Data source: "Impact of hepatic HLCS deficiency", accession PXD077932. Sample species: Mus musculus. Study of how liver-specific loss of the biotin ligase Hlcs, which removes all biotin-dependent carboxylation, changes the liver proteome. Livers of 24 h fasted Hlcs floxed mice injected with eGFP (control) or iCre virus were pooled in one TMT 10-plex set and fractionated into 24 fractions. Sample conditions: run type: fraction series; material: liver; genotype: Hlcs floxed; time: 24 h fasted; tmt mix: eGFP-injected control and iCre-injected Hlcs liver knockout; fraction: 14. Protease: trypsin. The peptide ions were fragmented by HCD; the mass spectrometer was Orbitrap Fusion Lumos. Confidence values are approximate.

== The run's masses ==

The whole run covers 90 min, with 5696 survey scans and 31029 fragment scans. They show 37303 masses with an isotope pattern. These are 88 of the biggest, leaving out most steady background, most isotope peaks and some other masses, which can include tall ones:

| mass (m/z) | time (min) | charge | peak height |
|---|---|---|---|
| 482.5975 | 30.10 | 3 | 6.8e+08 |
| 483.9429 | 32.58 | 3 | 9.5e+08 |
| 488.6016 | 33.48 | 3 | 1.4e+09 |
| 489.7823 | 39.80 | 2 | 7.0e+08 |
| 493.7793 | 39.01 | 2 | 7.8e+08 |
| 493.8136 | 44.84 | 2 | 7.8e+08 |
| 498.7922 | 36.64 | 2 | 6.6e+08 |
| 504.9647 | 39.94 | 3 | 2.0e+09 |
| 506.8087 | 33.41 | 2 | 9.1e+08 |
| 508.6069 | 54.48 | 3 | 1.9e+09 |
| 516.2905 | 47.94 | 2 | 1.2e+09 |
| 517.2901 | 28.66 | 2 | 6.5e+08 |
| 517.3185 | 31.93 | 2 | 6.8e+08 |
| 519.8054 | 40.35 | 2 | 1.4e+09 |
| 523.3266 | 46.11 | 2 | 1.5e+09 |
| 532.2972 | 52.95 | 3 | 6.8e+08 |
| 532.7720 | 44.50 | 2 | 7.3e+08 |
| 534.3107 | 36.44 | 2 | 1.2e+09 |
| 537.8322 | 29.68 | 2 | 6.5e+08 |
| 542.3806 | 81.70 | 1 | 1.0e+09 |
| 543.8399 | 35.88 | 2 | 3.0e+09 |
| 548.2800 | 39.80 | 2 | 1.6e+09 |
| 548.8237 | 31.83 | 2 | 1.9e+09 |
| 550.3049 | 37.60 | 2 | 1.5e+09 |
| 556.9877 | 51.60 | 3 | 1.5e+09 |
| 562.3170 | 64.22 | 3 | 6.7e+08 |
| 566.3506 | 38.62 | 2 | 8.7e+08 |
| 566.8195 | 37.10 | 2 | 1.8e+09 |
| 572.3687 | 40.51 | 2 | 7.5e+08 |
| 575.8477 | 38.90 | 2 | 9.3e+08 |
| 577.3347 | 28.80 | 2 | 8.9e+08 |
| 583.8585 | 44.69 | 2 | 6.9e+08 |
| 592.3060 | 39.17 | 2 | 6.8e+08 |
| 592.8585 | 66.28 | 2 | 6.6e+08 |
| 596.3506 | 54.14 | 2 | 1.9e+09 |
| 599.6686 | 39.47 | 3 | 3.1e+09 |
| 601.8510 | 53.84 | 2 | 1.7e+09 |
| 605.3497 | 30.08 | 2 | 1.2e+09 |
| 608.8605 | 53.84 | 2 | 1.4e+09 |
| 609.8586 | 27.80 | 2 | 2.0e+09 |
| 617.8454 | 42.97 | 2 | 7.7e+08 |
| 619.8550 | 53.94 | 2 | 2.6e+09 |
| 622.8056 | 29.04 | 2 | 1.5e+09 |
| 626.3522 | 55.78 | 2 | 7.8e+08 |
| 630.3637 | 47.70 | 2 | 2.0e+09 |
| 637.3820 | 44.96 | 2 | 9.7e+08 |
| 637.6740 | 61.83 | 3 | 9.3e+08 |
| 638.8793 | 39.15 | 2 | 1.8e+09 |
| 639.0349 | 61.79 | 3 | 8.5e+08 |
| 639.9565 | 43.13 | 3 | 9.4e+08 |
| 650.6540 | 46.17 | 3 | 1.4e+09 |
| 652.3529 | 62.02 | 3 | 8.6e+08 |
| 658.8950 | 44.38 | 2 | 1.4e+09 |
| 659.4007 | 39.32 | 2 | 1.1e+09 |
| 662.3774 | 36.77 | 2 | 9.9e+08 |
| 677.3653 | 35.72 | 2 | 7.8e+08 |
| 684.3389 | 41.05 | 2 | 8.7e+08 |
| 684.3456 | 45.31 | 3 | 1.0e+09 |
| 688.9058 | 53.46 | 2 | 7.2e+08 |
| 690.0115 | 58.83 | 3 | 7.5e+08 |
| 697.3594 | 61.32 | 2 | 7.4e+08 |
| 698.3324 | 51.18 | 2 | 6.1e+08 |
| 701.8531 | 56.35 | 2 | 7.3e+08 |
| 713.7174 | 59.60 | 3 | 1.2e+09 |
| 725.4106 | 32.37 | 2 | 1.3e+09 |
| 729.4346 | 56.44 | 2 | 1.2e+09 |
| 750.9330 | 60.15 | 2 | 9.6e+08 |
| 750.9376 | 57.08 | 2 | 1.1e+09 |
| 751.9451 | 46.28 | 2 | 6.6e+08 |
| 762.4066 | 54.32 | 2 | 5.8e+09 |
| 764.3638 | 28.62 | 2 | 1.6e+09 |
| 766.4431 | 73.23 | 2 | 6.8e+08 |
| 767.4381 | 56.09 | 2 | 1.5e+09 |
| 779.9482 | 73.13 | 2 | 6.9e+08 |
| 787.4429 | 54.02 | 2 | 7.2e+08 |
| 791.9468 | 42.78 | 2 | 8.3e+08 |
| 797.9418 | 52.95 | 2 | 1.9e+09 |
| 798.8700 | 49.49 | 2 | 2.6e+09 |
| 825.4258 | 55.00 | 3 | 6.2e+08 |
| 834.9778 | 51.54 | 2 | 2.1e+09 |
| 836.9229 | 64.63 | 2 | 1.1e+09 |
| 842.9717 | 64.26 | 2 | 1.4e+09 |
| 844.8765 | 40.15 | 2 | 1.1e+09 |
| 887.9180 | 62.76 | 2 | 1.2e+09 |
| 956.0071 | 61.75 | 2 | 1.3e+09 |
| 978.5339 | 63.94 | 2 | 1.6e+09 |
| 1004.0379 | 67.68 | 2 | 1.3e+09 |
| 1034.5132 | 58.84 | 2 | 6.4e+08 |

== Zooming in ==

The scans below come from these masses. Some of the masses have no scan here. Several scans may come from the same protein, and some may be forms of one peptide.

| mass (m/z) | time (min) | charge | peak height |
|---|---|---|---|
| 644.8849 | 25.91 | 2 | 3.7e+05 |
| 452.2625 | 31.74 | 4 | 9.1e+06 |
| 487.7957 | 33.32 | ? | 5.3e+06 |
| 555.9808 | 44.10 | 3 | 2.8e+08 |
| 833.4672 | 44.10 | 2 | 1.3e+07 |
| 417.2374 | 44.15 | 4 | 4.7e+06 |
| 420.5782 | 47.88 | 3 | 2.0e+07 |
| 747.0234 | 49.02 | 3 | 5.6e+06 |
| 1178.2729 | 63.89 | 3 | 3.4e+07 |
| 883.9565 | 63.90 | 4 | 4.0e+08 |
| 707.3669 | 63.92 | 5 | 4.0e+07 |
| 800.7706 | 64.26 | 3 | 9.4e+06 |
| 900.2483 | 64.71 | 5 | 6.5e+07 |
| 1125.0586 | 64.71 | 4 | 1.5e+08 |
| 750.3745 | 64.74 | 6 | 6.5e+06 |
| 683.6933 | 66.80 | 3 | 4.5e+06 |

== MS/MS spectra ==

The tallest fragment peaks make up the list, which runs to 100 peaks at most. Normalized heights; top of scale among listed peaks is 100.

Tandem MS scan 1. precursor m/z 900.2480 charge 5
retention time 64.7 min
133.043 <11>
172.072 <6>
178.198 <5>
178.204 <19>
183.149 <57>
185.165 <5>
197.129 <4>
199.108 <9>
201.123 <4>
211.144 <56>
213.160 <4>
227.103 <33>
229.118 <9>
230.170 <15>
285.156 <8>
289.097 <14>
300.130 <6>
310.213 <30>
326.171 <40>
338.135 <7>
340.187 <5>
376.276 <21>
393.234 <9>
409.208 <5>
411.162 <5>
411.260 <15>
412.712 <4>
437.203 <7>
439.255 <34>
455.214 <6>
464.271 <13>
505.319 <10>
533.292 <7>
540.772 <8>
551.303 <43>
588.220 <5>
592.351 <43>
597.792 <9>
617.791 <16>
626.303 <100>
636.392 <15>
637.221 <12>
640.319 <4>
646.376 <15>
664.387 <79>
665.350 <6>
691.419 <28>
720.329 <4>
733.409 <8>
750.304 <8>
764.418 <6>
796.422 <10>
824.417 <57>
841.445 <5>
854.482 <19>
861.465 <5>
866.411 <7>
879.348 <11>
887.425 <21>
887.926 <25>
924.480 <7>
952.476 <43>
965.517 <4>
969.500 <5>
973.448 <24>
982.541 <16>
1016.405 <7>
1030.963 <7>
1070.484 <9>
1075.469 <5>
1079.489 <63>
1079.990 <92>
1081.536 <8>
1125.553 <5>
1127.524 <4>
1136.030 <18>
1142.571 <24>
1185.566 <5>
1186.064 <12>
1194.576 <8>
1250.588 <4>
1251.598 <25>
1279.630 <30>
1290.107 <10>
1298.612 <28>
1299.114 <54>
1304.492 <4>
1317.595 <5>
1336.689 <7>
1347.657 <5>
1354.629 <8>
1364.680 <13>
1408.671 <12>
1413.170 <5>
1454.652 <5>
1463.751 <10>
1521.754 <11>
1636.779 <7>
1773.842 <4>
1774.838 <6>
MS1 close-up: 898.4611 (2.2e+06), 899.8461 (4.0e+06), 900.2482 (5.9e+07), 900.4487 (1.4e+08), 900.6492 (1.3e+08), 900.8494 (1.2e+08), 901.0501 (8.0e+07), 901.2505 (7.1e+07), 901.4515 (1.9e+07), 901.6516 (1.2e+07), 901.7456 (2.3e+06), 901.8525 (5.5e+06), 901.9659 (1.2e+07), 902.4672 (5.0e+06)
What each peak is:
376.276  y1
505.319  y2
592.351  y3
691.419  y4
854.482  y5
982.541  y6
1142.571  y7
1279.630  y8
640.319  y8 2+
1408.671  y9
1521.754  y10
1636.779  y11
1773.842  y12
887.425  y12 2+
973.448  y14 2+
1030.963  y15 2+
1079.489  y16 2+
1136.030  y17 2+
1185.566  y18 2+
1298.612  y20 2+
393.234  b1
464.271  b2
551.303  b3
664.387  b4
824.417  b5
952.476  b6
1194.576  b8
1251.598  b9
1364.680  b10
1463.751  b11
965.517  y6-NH3
1125.553  y7-NH3
1070.484  y16-H2O 2+
1127.524  y17-NH3 2+
1290.107  y20-NH3 2+
1354.629  y21-NH3 2+
533.292  b3-H2O
646.376  b4-H2O
1347.657  b10-NH3
636.392  a4
796.422  a5
924.480  a6
1336.689  a10
172.072  internal-NG
183.149  internal-PI-CO
185.165  internal-LV-CO
197.129  internal-VP
199.108  internal-EP-CO
201.123  internal-SI
211.144  internal-PI
213.160  internal-LV
227.103  internal-EP
229.118  internal-VE
285.156  internal-NGL
289.097  internal-C[Carbamidomethyl]Q
300.130  internal-QNG
310.213  internal-LVP
326.171  internal-VEP
439.255  internal-PIVE
455.214  internal-VEPE
637.221  internal-PDGDHD
665.350  internal-PIVEPE
133.043  imm. C(cam)
230.170  tag ion
887.926  y12 2+ isotope
1079.990  y16 2+ isotope
1186.064  y18 2+ isotope
1299.114  y20 2+ isotope
1774.838  y12 isotope
What it could be: {"[TMT6plex]-YASIC[Carbamidomethyl]QQNGLVPIVEPEVLPDGDHDLEHC[Carbamidomethyl]QYVSEK[TMT6plex]": "99%"}
Protein: Fructose-bisphosphate aldolase B (Aldob, Q91Y97)

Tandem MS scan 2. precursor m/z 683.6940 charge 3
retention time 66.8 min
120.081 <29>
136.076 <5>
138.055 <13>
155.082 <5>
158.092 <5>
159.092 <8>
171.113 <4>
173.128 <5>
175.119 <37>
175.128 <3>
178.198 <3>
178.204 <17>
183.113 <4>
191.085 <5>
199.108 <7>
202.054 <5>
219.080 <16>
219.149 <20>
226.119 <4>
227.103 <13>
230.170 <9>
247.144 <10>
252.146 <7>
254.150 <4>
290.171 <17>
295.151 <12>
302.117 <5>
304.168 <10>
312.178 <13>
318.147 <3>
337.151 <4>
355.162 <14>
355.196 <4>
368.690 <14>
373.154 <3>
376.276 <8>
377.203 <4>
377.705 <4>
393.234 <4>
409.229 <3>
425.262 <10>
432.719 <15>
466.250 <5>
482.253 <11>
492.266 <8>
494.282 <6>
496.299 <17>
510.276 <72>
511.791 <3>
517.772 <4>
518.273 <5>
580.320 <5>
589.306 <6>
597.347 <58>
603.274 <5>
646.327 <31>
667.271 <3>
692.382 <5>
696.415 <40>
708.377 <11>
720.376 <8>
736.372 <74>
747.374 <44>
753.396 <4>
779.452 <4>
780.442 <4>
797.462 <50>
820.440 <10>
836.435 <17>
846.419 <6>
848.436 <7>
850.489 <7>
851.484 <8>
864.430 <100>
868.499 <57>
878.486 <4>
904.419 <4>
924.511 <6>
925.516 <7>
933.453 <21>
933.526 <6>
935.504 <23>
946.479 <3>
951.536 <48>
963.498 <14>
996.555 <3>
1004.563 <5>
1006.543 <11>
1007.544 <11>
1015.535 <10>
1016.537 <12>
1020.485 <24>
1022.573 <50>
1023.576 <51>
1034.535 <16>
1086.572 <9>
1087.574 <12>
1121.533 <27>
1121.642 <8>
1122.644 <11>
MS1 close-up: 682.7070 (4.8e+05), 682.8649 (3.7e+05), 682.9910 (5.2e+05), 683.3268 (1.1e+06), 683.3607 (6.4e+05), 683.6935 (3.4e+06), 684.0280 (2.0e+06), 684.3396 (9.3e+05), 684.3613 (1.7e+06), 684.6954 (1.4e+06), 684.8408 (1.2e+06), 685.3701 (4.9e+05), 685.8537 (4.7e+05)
What each peak is: nothing assigned
What it could be: unassigned

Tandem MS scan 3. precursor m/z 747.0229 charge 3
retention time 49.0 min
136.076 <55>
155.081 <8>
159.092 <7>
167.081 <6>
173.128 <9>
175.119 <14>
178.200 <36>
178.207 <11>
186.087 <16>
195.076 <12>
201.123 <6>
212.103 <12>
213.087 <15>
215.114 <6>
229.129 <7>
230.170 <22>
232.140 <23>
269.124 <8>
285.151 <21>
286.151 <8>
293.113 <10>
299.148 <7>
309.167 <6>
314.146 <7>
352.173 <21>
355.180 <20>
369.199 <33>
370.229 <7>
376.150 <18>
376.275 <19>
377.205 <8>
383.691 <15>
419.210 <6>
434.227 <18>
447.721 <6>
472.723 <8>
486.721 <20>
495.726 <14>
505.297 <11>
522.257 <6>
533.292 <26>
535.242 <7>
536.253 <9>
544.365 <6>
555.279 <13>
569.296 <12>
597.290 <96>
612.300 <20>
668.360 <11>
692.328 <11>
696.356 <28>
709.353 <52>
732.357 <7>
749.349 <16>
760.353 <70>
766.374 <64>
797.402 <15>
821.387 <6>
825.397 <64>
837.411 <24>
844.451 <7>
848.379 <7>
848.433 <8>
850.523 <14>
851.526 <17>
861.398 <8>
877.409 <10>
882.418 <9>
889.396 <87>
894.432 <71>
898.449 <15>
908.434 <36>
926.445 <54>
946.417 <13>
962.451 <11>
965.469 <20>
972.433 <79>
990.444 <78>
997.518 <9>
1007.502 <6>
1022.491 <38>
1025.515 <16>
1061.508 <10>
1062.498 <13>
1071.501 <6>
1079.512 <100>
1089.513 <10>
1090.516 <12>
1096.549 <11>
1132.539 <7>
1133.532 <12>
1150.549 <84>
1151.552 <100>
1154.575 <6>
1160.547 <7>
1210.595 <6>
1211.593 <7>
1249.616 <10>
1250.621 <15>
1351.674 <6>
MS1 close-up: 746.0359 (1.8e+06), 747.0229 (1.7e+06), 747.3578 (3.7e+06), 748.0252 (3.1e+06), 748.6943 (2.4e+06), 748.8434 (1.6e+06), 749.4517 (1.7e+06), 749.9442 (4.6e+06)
What each peak is:
175.119  y1
232.140  y2
369.199  y3
555.279  y4
612.300  y5
709.353  y6
355.180  y6 2+
766.374  y7
383.691  y7 2+
837.411  y8
419.210  y8 2+
894.432  y9
447.721  y9 2+
965.469  y10
1022.491  y11
1079.512  y12
1150.549  y13
1249.616  y14
377.205  b1
434.227  b2
597.290  b3
760.353  b4
889.396  b5
990.444  b6
1089.513  b7
1160.547  b8
215.114  y2-NH3
352.173  y3-NH3
692.328  y6-NH3
749.349  y7-NH3
877.409  y9-NH3
1133.532  y13-NH3
370.229  b2-CH4SO
533.292  b3-CH4SO
696.356  b4-CH4SO
825.397  b5-CH4SO
926.445  b6-CH4SO
972.433  b6-H2O
1025.515  b7-CH4SO
1071.501  b7-H2O
1096.549  b8-CH4SO
1210.595  b10-CH4SO
569.296  a3
732.357  a4
861.398  a5
962.451  a6
155.081  internal-GP
173.128  internal-TV-CO
186.087  internal-AGG
201.123  internal-TV
212.103  internal-GPG
293.113  internal-YE
535.242  internal-PGWHG
136.076  imm. Y
159.092  imm. W
230.170  tag ion
1090.516  b7 isotope
1151.552  y13 isotope
1211.593  b10-CH4SO isotope
1250.621  y14 isotope
What it could be: {"[TMT6plex]-M[Oxidation]GYYETVAGGAGAGPGWHGR": "99%"}
Protein: 5-oxoprolinase (Oplah, Q8K010)

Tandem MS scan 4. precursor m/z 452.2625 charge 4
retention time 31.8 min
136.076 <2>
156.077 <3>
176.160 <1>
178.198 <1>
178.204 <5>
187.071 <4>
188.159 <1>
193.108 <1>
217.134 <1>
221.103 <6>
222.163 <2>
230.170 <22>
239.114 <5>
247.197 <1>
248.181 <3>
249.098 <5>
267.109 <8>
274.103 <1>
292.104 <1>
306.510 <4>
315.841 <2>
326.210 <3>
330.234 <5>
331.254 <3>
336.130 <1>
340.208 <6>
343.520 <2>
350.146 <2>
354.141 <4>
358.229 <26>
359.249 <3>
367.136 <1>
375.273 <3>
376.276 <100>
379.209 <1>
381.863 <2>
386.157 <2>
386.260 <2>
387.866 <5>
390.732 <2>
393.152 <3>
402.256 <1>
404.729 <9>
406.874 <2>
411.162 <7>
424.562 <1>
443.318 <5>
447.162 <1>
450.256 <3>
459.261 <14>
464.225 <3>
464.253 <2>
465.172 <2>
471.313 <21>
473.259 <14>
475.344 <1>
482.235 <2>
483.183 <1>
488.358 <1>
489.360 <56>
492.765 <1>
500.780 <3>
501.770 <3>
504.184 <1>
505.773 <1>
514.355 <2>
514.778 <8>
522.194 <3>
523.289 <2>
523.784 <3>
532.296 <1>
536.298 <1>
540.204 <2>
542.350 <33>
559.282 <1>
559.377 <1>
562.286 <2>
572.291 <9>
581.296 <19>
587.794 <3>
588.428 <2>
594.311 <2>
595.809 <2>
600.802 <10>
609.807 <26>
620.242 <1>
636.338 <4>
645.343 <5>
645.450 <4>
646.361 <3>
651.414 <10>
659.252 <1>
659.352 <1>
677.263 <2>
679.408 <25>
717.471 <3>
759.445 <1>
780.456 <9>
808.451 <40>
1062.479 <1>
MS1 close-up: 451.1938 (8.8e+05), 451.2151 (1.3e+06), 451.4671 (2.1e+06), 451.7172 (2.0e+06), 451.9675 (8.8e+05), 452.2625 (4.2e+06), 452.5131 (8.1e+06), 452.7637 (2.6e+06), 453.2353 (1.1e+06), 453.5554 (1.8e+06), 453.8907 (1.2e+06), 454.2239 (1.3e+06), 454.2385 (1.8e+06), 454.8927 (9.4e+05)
What each peak is:
376.276  y1
489.360  y2
588.428  y3
645.450  y4
358.229  b1
471.313  b2
542.350  b3
679.408  b4
340.208  b4 2+
808.451  b5
404.729  b5 2+
473.259  b6 2+
315.841  b6 3+
523.784  b7 2+
581.296  b8 2+
387.866  b8 3+
609.807  b9 2+
406.874  b9 3+
359.249  y1-NH3
464.253  b6-H2O 2+
514.778  b7-H2O 2+
572.291  b8-H2O 2+
600.802  b9-H2O 2+
330.234  a1
443.318  a2
514.355  a3
651.414  a4
780.456  a5
221.103  internal-HT-H2O
239.114  internal-HT
249.098  internal-HE-H2O
267.109  internal-HE
274.103  internal-TDG
336.130  internal-HTD-H2O
354.141  internal-HTD
411.162  internal-HTDG
483.183  internal-EHTD
230.170  tag ion
What it could be: {"[TMT6plex]-QIAHEHTDGVIK[TMT6plex]": "99%"}
Protein: Cytochrome P450 4A14 (Cyp4a14, O35728)

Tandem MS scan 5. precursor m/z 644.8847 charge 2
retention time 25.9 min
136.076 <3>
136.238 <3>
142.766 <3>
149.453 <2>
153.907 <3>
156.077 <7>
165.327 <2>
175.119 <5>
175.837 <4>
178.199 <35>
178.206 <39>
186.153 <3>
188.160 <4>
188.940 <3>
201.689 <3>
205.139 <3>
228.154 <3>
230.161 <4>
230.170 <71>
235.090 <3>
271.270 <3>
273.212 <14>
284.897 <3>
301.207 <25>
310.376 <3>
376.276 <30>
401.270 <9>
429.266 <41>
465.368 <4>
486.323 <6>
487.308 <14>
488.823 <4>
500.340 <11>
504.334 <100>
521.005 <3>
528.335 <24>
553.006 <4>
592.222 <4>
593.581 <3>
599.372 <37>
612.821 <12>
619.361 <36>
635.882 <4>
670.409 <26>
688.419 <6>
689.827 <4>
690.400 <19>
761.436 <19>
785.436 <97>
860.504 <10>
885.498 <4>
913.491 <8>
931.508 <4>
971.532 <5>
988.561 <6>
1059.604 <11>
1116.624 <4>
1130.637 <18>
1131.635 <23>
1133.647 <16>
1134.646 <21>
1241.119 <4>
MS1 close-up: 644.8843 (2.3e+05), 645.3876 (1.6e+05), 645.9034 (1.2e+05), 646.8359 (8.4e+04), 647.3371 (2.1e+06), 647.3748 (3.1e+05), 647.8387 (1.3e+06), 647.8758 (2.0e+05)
What each peak is:
376.276  y1
504.334  y2
619.361  y3
690.400  y4
761.436  y5
860.504  y6
988.561  y7
301.207  b1
429.266  b2
528.335  b3
599.372  b4
670.409  b5
785.436  b6
913.491  b7
486.323  y2-H2O
487.308  y2-NH3
971.532  y7-NH3
273.212  a1
401.270  a2
500.340  a3
885.498  a7
635.882  p-H2O 2+
230.170  tag ion
What it could be: {"[TMT6plex]-AQVAAN[Deamidated]QK[TMT6plex]": "99%"}
Protein: 5-oxoprolinase (Oplah, Q8K010)

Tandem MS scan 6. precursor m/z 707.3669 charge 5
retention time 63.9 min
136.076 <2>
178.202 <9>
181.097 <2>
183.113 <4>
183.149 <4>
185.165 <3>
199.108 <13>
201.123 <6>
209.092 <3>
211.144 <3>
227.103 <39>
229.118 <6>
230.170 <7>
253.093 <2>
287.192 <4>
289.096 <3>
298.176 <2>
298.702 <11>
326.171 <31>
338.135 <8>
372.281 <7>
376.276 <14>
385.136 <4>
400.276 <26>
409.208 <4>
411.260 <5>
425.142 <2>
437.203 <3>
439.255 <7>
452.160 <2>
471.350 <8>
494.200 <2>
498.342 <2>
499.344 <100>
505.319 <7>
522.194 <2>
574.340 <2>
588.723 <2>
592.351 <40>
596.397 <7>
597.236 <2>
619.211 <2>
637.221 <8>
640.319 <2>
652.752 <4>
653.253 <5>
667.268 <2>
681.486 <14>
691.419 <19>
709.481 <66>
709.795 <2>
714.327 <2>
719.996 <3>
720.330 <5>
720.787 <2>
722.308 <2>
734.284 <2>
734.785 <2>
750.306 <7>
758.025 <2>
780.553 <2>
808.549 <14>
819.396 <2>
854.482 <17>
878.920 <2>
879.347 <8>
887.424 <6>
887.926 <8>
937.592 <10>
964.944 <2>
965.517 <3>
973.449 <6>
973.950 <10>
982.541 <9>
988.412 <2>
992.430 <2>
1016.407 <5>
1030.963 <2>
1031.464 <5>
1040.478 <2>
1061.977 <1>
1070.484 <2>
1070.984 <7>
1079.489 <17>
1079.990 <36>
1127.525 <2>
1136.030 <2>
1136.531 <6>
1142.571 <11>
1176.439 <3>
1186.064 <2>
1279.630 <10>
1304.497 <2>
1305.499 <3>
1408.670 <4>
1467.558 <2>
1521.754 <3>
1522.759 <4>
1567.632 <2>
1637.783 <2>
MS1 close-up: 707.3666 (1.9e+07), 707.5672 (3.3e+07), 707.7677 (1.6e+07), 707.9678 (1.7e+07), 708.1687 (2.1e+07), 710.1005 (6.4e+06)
Relative to scan 1, the neutral mass is about 964.41 Da lighter. The peaks in common include scan 1's y8 2+, y9, y10, y12 2+, y14 2+, y15 2+, y16 2+ and y17 2+. Shifted by that mass: scan 1's b9 to 287.192 (b1 here), b10 to 400.276 (b2 here), b11 to 499.344 (b3 here).
What each peak is:
376.276  y1
505.319  y2
592.351  y3
691.419  y4
854.482  y5
982.541  y6
1142.571  y7
1279.630  y8
640.319  y8 2+
1408.670  y9
1521.754  y10
887.424  y12 2+
973.449  y14 2+
1030.963  y15 2+
1079.489  y16 2+
719.996  y16 3+
1136.030  y17 2+
287.192  b1
400.276  b2
499.344  b3
596.397  b4
709.481  b5
808.549  b6
937.592  b7
574.340  y3-H2O
965.517  y6-NH3
878.920  y12-NH3 2+
964.944  y14-NH3 2+
1070.484  y16-H2O 2+
1070.984  y16-NH3 2+
1127.525  y17-NH3 2+
372.281  a2
471.350  a3
681.486  a5
780.553  a6
183.149  internal-PI-CO
199.108  internal-EP-CO
201.123  internal-VE-CO
209.092  internal-EP-H2O
211.144  internal-PI
227.103  internal-EP
229.118  internal-VE
253.093  internal-DH
289.096  internal-C[Carbamidomethyl]Q
326.171  internal-VEP
385.136  internal-PDGD
425.142  internal-DGDH
439.255  internal-PIVE
452.160  internal-C[Carbamidomethyl]QY
522.194  internal-PDGDH
637.221  internal-PDGDHD
136.076  imm. Y
230.170  tag ion
720.330  y16 3+ isotope
887.926  y12 2+ isotope
973.950  y14 2+ isotope
1031.464  y15 2+ isotope
1079.990  y16 2+ isotope
1522.759  y10 isotope
What it could be: {"[TMT6plex]-GLVPIVEPEVLPDGDHDLEHC[Carbamidomethyl]QYVSEK[TMT6plex]": "99%"}
Protein: Fructose-bisphosphate aldolase B (Aldob, Q91Y97)

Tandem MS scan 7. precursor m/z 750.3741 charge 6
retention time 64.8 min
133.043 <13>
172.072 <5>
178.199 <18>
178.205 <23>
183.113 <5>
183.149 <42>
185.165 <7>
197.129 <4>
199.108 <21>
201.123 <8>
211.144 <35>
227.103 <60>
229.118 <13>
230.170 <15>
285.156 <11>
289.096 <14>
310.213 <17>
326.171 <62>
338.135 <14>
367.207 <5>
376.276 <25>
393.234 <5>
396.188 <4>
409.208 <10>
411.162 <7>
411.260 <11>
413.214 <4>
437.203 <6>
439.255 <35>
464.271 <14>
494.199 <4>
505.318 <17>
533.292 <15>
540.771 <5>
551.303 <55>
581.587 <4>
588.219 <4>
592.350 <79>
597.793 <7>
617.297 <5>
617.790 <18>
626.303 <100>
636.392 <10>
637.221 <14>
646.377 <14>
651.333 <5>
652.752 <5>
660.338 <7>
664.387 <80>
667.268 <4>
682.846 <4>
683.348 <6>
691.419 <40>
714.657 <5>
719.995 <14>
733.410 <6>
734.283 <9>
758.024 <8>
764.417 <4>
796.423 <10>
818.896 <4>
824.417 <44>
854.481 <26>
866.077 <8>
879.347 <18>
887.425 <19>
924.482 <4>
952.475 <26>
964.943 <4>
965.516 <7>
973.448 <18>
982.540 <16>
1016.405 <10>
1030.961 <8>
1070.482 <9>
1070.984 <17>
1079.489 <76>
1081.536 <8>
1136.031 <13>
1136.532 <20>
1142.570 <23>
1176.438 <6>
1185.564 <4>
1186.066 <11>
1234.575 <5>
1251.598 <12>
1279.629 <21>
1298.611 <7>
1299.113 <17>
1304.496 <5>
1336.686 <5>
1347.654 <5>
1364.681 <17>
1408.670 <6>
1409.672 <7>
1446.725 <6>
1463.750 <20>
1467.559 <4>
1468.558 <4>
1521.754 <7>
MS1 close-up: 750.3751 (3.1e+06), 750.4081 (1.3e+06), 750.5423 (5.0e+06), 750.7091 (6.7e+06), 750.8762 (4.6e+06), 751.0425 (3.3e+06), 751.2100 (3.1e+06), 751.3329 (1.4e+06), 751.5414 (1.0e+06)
The same neutral mass as scan 1, in a different charge state and at about the same time. Recurring here: scan 1's y10, y12 2+, y14 2+, y15 2+, y16 2+, y17 2+, y18 2+ and y20 2+.
What each peak is:
376.276  y1
505.318  y2
592.350  y3
691.419  y4
854.481  y5
982.540  y6
1142.570  y7
1279.629  y8
1408.670  y9
1521.754  y10
818.896  y11 2+
887.425  y12 2+
973.448  y14 2+
1030.961  y15 2+
1079.489  y16 2+
719.995  y16 3+
1136.031  y17 2+
1185.564  y18 2+
1298.611  y20 2+
866.077  y20 3+
393.234  b1
464.271  b2
551.303  b3
664.387  b4
824.417  b5
952.475  b6
1251.598  b9
1364.681  b10
1463.750  b11
965.516  y6-NH3
964.943  y14-NH3 2+
1070.482  y16-H2O 2+
1070.984  y16-NH3 2+
533.292  b3-H2O
646.377  b4-H2O
1234.575  b9-NH3
1347.654  b10-NH3
1446.725  b11-NH3
636.392  a4
796.423  a5
924.482  a6
1336.686  a10
172.072  internal-NG
183.113  internal-SI-H2O
183.149  internal-PI-CO
197.129  internal-VP
199.108  internal-EP-CO
201.123  internal-SI
211.144  internal-PI
227.103  internal-EP
229.118  internal-VE
285.156  internal-NGL
289.096  internal-C[Carbamidomethyl]Q
310.213  internal-LVP
326.171  internal-VEP
413.214  internal-QNGL
439.255  internal-PIVE
637.221  internal-PDGDHD
651.333  internal-PEVLPD
133.043  imm. C(cam)
230.170  tag ion
1136.532  y17 2+ isotope
1299.113  y20 2+ isotope
1409.672  y9 isotope
What it could be: {"[TMT6plex]-YASIC[Carbamidomethyl]QQNGLVPIVEPEVLPDGDHDLEHC[Carbamidomethyl]QYVSEK[TMT6plex]": "99%"}
Protein: Fructose-bisphosphate aldolase B (Aldob, Q91Y97)

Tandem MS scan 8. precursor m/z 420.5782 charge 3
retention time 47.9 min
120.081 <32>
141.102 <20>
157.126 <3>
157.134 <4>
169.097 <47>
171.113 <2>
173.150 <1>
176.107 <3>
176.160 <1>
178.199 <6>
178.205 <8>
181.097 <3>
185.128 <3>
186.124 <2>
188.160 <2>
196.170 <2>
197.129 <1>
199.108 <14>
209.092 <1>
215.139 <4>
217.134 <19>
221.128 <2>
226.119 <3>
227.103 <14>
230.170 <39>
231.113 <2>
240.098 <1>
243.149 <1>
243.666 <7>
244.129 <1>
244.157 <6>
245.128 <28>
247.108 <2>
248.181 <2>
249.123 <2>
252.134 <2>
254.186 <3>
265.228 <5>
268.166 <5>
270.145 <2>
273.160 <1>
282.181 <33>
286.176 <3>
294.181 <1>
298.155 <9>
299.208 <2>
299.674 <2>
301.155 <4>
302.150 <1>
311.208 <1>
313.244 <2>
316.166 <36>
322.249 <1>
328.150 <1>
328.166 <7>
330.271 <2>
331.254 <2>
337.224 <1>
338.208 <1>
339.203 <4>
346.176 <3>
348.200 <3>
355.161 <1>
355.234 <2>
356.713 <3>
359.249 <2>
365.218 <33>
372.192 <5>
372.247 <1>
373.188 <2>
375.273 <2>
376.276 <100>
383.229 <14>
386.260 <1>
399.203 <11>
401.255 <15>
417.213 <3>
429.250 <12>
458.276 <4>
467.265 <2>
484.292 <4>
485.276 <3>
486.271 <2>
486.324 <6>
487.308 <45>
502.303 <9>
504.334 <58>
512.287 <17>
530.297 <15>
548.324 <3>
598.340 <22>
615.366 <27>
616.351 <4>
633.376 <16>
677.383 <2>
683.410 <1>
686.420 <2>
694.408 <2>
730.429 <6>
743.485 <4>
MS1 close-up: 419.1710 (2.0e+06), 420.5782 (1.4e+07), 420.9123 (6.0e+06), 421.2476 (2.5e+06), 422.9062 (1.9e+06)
What each peak is:
376.276  y1
504.334  y2
633.376  y3
730.429  y4
339.203  y7 3+
245.128  b2
316.166  b3
429.250  b4
530.297  b5
359.249  y1-NH3
486.324  y2-H2O
487.308  y2-NH3
244.157  y2-NH3 2+
615.366  y3-H2O
616.351  y3-NH3
356.713  y4-H2O 2+
298.155  b3-H2O
512.287  b5-H2O
217.134  a2
401.255  a4
502.303  a5
141.102  internal-PA-CO
157.134  internal-AL-CO
169.097  internal-PA
171.113  internal-TP-CO
181.097  internal-TP-H2O
185.128  internal-AL
197.129  internal-LT-H2O
199.108  internal-TP
209.092  internal-PE-H2O
215.139  internal-LT
227.103  internal-PE
268.166  internal-ALT-H2O
282.181  internal-PAL
286.176  internal-ALT
328.150  internal-TPE
355.161  internal-PEQ
383.229  internal-PALT
120.081  imm. F
230.170  tag ion
What it could be: {"FPALTPEQK[TMT6plex]": "99%"}
Protein: Fructose-bisphosphate aldolase B (Aldob, Q91Y97)

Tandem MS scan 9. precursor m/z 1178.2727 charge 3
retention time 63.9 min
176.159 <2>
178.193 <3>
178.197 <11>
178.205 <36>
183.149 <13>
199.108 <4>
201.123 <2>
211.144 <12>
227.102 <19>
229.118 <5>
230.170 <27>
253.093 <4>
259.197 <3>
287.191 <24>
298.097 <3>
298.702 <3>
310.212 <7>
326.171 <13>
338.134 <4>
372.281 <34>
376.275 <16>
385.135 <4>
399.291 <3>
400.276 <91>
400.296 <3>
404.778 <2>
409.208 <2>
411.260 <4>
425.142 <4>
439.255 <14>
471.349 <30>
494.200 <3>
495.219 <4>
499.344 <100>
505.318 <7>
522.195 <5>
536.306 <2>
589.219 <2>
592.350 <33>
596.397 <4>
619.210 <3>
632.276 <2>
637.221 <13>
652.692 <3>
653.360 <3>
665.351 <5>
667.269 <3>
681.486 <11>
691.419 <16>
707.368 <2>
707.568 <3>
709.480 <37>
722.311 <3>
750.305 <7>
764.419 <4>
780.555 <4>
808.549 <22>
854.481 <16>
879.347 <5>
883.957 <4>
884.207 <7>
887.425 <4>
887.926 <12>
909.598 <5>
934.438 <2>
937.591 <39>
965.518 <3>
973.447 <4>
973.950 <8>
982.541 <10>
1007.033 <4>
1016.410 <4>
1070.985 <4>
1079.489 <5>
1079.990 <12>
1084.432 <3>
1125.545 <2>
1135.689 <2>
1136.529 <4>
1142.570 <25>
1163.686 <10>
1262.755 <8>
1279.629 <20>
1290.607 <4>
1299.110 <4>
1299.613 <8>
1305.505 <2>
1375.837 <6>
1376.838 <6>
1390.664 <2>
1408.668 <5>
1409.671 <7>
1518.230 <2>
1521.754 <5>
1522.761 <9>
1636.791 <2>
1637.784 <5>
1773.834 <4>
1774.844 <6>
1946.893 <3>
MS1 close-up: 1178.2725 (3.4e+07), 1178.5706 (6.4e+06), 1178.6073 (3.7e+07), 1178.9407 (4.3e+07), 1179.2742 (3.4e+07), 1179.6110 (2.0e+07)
Same neutral mass as scan 6, at another charge and at about the same time. Shared peaks include that scan's y6, y7, y8, y9, y10, y12 2+, y14 2+ and y16 2+.
What each peak is:
376.275  y1
505.318  y2
592.350  y3
691.419  y4
854.481  y5
982.541  y6
1142.570  y7
1279.629  y8
1408.668  y9
1521.754  y10
1636.791  y11
1773.834  y12
887.425  y12 2+
973.447  y14 2+
1079.489  y16 2+
287.191  b1
400.276  b2
499.344  b3
596.397  b4
709.480  b5
808.549  b6
937.591  b7
1163.686  b9
1262.755  b10
1375.837  b11
965.518  y6-NH3
1125.545  y7-NH3
1390.664  y9-H2O
1070.985  y16-NH3 2+
259.197  a1
372.281  a2
471.349  a3
681.486  a5
780.555  a6
909.598  a7
1135.689  a9
183.149  internal-PI-CO
199.108  internal-EP-CO
201.123  internal-VE-CO
211.144  internal-PI
227.102  internal-EP
229.118  internal-VE
253.093  internal-DH
298.097  internal-HC[Carbamidomethyl]
310.212  internal-LVP
326.171  internal-VEP
385.135  internal-PDGD
425.142  internal-DGDH
439.255  internal-PIVE
495.219  internal-HDLE
522.195  internal-PDGDH
536.306  internal-PIVEP
589.219  internal-HC[Carbamidomethyl]QY
637.221  internal-PDGDHD
665.351  internal-PIVEPE
230.170  tag ion
973.950  y14 2+ isotope
1079.990  y16 2+ isotope
1376.838  b11 isotope
1409.671  y9 isotope
1522.761  y10 isotope
1774.844  y12 isotope
What it could be: {"[TMT6plex]-GLVPIVEPEVLPDGDHDLEHC[Carbamidomethyl]QYVSEK[TMT6plex]": "99%"}
Protein: Fructose-bisphosphate aldolase B (Aldob, Q91Y97)

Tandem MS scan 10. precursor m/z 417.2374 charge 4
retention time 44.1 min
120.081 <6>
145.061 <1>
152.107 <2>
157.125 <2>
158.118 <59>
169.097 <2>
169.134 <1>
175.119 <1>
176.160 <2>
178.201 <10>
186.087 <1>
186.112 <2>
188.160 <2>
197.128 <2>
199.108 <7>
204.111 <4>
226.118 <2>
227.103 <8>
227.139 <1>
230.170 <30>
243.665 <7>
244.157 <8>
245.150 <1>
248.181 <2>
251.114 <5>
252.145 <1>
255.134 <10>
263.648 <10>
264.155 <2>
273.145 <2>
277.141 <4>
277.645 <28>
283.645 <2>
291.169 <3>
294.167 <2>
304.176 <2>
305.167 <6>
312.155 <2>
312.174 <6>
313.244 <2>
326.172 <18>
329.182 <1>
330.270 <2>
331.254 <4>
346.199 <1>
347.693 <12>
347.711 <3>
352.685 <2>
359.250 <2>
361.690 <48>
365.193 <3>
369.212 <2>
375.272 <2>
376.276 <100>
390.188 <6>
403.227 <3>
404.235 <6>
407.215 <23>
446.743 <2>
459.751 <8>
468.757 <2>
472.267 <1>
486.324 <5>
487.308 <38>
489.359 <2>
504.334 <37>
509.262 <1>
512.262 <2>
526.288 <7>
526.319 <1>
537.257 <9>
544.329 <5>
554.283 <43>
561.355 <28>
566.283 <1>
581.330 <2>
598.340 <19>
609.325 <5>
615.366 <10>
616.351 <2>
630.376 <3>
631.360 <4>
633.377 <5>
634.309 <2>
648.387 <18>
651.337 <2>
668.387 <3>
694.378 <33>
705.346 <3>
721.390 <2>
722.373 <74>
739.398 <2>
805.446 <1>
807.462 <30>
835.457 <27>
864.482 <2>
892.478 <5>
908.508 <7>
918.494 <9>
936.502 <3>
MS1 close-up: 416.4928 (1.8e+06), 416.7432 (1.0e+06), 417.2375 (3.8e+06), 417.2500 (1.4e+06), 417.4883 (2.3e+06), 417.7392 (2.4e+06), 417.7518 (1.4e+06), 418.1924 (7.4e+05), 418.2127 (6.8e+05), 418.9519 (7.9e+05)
Compared with scan 8, the neutral mass is about 406.21 Da heavier. Shared peaks include scan 8's y1, y2 and y3. Moved by the same mass: scan 8's b2 to 651.337 (b5 here), b3 to 722.373 (b6 here), b4 to 835.457 (b7 here), b5 to 936.502 (b8 here).
What each peak is:
376.276  y1
504.334  y2
633.377  y3
251.114  b2
407.215  b3
204.111  b3 2+
554.283  b4
277.645  b4 2+
651.337  b5
326.172  b5 2+
722.373  b6
361.690  b6 2+
835.457  b7
936.502  b8
468.757  b8 2+
359.250  y1-NH3
486.324  y2-H2O
487.308  y2-NH3
244.157  y2-NH3 2+
615.366  y3-H2O
616.351  y3-NH3
390.188  b3-NH3
537.257  b4-NH3
634.309  b5-NH3
705.346  b6-NH3
352.685  b6-H2O 2+
918.494  b8-H2O
459.751  b8-H2O 2+
526.288  a4
694.378  a6
807.462  a7
908.508  a8
169.097  internal-PA
199.108  internal-TP
227.103  internal-PE
294.167  internal-HR
304.176  internal-RF
472.267  internal-RFPA
609.325  internal-PALTPE
120.081  imm. F
230.170  tag ion
What it could be: {"[Acetyl]-AHRFPALTPEQK[TMT6plex]": "99%"}
Protein: Fructose-bisphosphate aldolase B (Aldob, Q91Y97)

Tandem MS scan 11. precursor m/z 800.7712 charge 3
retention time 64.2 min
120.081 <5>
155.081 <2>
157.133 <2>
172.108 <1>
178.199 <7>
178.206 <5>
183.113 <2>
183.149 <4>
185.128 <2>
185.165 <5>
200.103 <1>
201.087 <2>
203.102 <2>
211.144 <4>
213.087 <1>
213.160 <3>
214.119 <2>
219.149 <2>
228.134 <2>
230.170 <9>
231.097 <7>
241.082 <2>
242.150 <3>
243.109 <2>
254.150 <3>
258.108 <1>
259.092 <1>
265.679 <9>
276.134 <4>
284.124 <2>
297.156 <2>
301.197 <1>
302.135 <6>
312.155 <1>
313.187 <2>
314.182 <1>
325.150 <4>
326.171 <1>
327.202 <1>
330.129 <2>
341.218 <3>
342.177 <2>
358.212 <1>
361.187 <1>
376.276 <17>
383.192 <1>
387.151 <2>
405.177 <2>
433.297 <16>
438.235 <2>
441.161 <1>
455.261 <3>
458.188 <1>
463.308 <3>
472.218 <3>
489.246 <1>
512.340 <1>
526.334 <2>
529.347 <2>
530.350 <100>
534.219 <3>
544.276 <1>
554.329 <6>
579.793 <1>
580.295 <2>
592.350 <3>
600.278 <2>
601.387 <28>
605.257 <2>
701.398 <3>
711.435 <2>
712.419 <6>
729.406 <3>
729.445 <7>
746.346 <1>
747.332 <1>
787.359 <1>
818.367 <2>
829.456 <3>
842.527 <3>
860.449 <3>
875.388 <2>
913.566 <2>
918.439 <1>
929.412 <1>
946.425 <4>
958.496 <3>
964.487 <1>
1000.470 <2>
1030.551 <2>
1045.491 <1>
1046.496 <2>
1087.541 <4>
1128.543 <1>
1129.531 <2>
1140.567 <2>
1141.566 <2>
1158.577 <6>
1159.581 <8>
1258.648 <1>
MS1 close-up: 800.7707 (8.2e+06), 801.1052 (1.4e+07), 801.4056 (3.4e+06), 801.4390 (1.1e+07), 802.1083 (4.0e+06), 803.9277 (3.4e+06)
What each peak is:
376.276  y1
433.297  y2
530.350  y3
265.679  y3 2+
601.387  y4
301.197  y4 2+
729.445  y5
842.527  y6
913.566  y7
1030.551  y18 2+
213.160  b2
341.218  b3
455.261  b5
554.329  b6
701.398  b7
829.456  b8
958.496  b9
1087.541  b10
1158.577  b11
512.340  y3-H2O
712.419  y5-NH3
438.235  b5-NH3
1140.567  b11-H2O
185.165  a2
526.334  a6
155.081  internal-PG
157.133  internal-AL-CO
172.108  internal-QA-CO
185.128  internal-AL
200.103  internal-QA
201.087  internal-EA
203.102  internal-TE-CO
213.087  internal-TE-H2O
214.119  internal-GGV
228.134  internal-VQ
231.097  internal-TE
241.082  internal-EE-H2O
242.150  internal-LQ
243.109  internal-QGG
258.108  internal-QE
259.092  internal-EE
276.134  internal-FQ
284.124  internal-TEA-H2O
297.156  internal-QAP
302.135  internal-TEA
313.187  internal-ALQ
330.129  internal-EEA
342.177  internal-VQGG
361.187  internal-GGVF
387.151  internal-QEE
405.177  internal-FQE
458.188  internal-QEEA
534.219  internal-FQEE
120.081  imm. F
230.170  tag ion
1141.566  b11-H2O isotope
1159.581  b11 isotope
What it could be: {"LVQGGVFQEEAVTEALQAPGK[TMT6plex]": "99%"}
Protein: 5-oxoprolinase (Oplah, Q8K010)

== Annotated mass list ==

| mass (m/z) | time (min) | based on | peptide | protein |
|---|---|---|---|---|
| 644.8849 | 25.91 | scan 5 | [TMT6plex]-AQVAAN[Deamidated]QK[TMT6plex] | Oplah |
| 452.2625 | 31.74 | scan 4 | [TMT6plex]-QIAHEHTDGVIK[TMT6plex] | Cyp4a14 |
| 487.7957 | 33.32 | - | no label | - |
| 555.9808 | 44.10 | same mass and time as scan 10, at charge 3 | [Acetyl]-AHRFPALTPEQK[TMT6plex] | Aldob |
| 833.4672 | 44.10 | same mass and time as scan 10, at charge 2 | [Acetyl]-AHRFPALTPEQK[TMT6plex] | Aldob |
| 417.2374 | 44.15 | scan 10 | [Acetyl]-AHRFPALTPEQK[TMT6plex] | Aldob |
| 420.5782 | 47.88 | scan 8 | FPALTPEQK[TMT6plex] | Aldob |
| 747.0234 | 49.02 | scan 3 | [TMT6plex]-M[Oxidation]GYYETVAGGAGAGPGWHGR | Oplah |
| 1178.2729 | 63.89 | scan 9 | [TMT6plex]-GLVPIVEPEVLPDGDHDLEHC[Carbamidomethyl]QYVSEK[TMT6plex] | Aldob |
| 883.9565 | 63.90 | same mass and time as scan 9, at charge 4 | [TMT6plex]-GLVPIVEPEVLPDGDHDLEHC[Carbamidomethyl]QYVSEK[TMT6plex] | Aldob |
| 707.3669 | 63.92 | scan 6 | [TMT6plex]-GLVPIVEPEVLPDGDHDLEHC[Carbamidomethyl]QYVSEK[TMT6plex] | Aldob |
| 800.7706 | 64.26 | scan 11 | LVQGGVFQEEAVTEALQAPGK[TMT6plex] | Oplah |
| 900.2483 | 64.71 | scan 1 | [TMT6plex]-YASIC[Carbamidomethyl]QQNGLVPIVEPEVLPDGDHDLEHC[Carbamidomethyl]QYVSEK[TMT6plex] | Aldob |
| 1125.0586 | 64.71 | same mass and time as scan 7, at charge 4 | [TMT6plex]-YASIC[Carbamidomethyl]QQNGLVPIVEPEVLPDGDHDLEHC[Carbamidomethyl]QYVSEK[TMT6plex] | Aldob |
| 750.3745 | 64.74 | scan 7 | [TMT6plex]-YASIC[Carbamidomethyl]QQNGLVPIVEPEVLPDGDHDLEHC[Carbamidomethyl]QYVSEK[TMT6plex] | Aldob |
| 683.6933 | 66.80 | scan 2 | no label | - |

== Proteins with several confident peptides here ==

- Scans 1, 6, 7, 8, 9 and 10: 4 peptides of Fructose-bisphosphate aldolase B (Aldob, Q91Y97). These scans cover residues 2-13 and 174-208 of its 364 residues.
- Scans 3, 5 and 11: 3 peptides of 5-oxoprolinase (Oplah, Q8K010). These scans cover residues 886-906, 925-932 and 1114-1133 of its 1288 residues.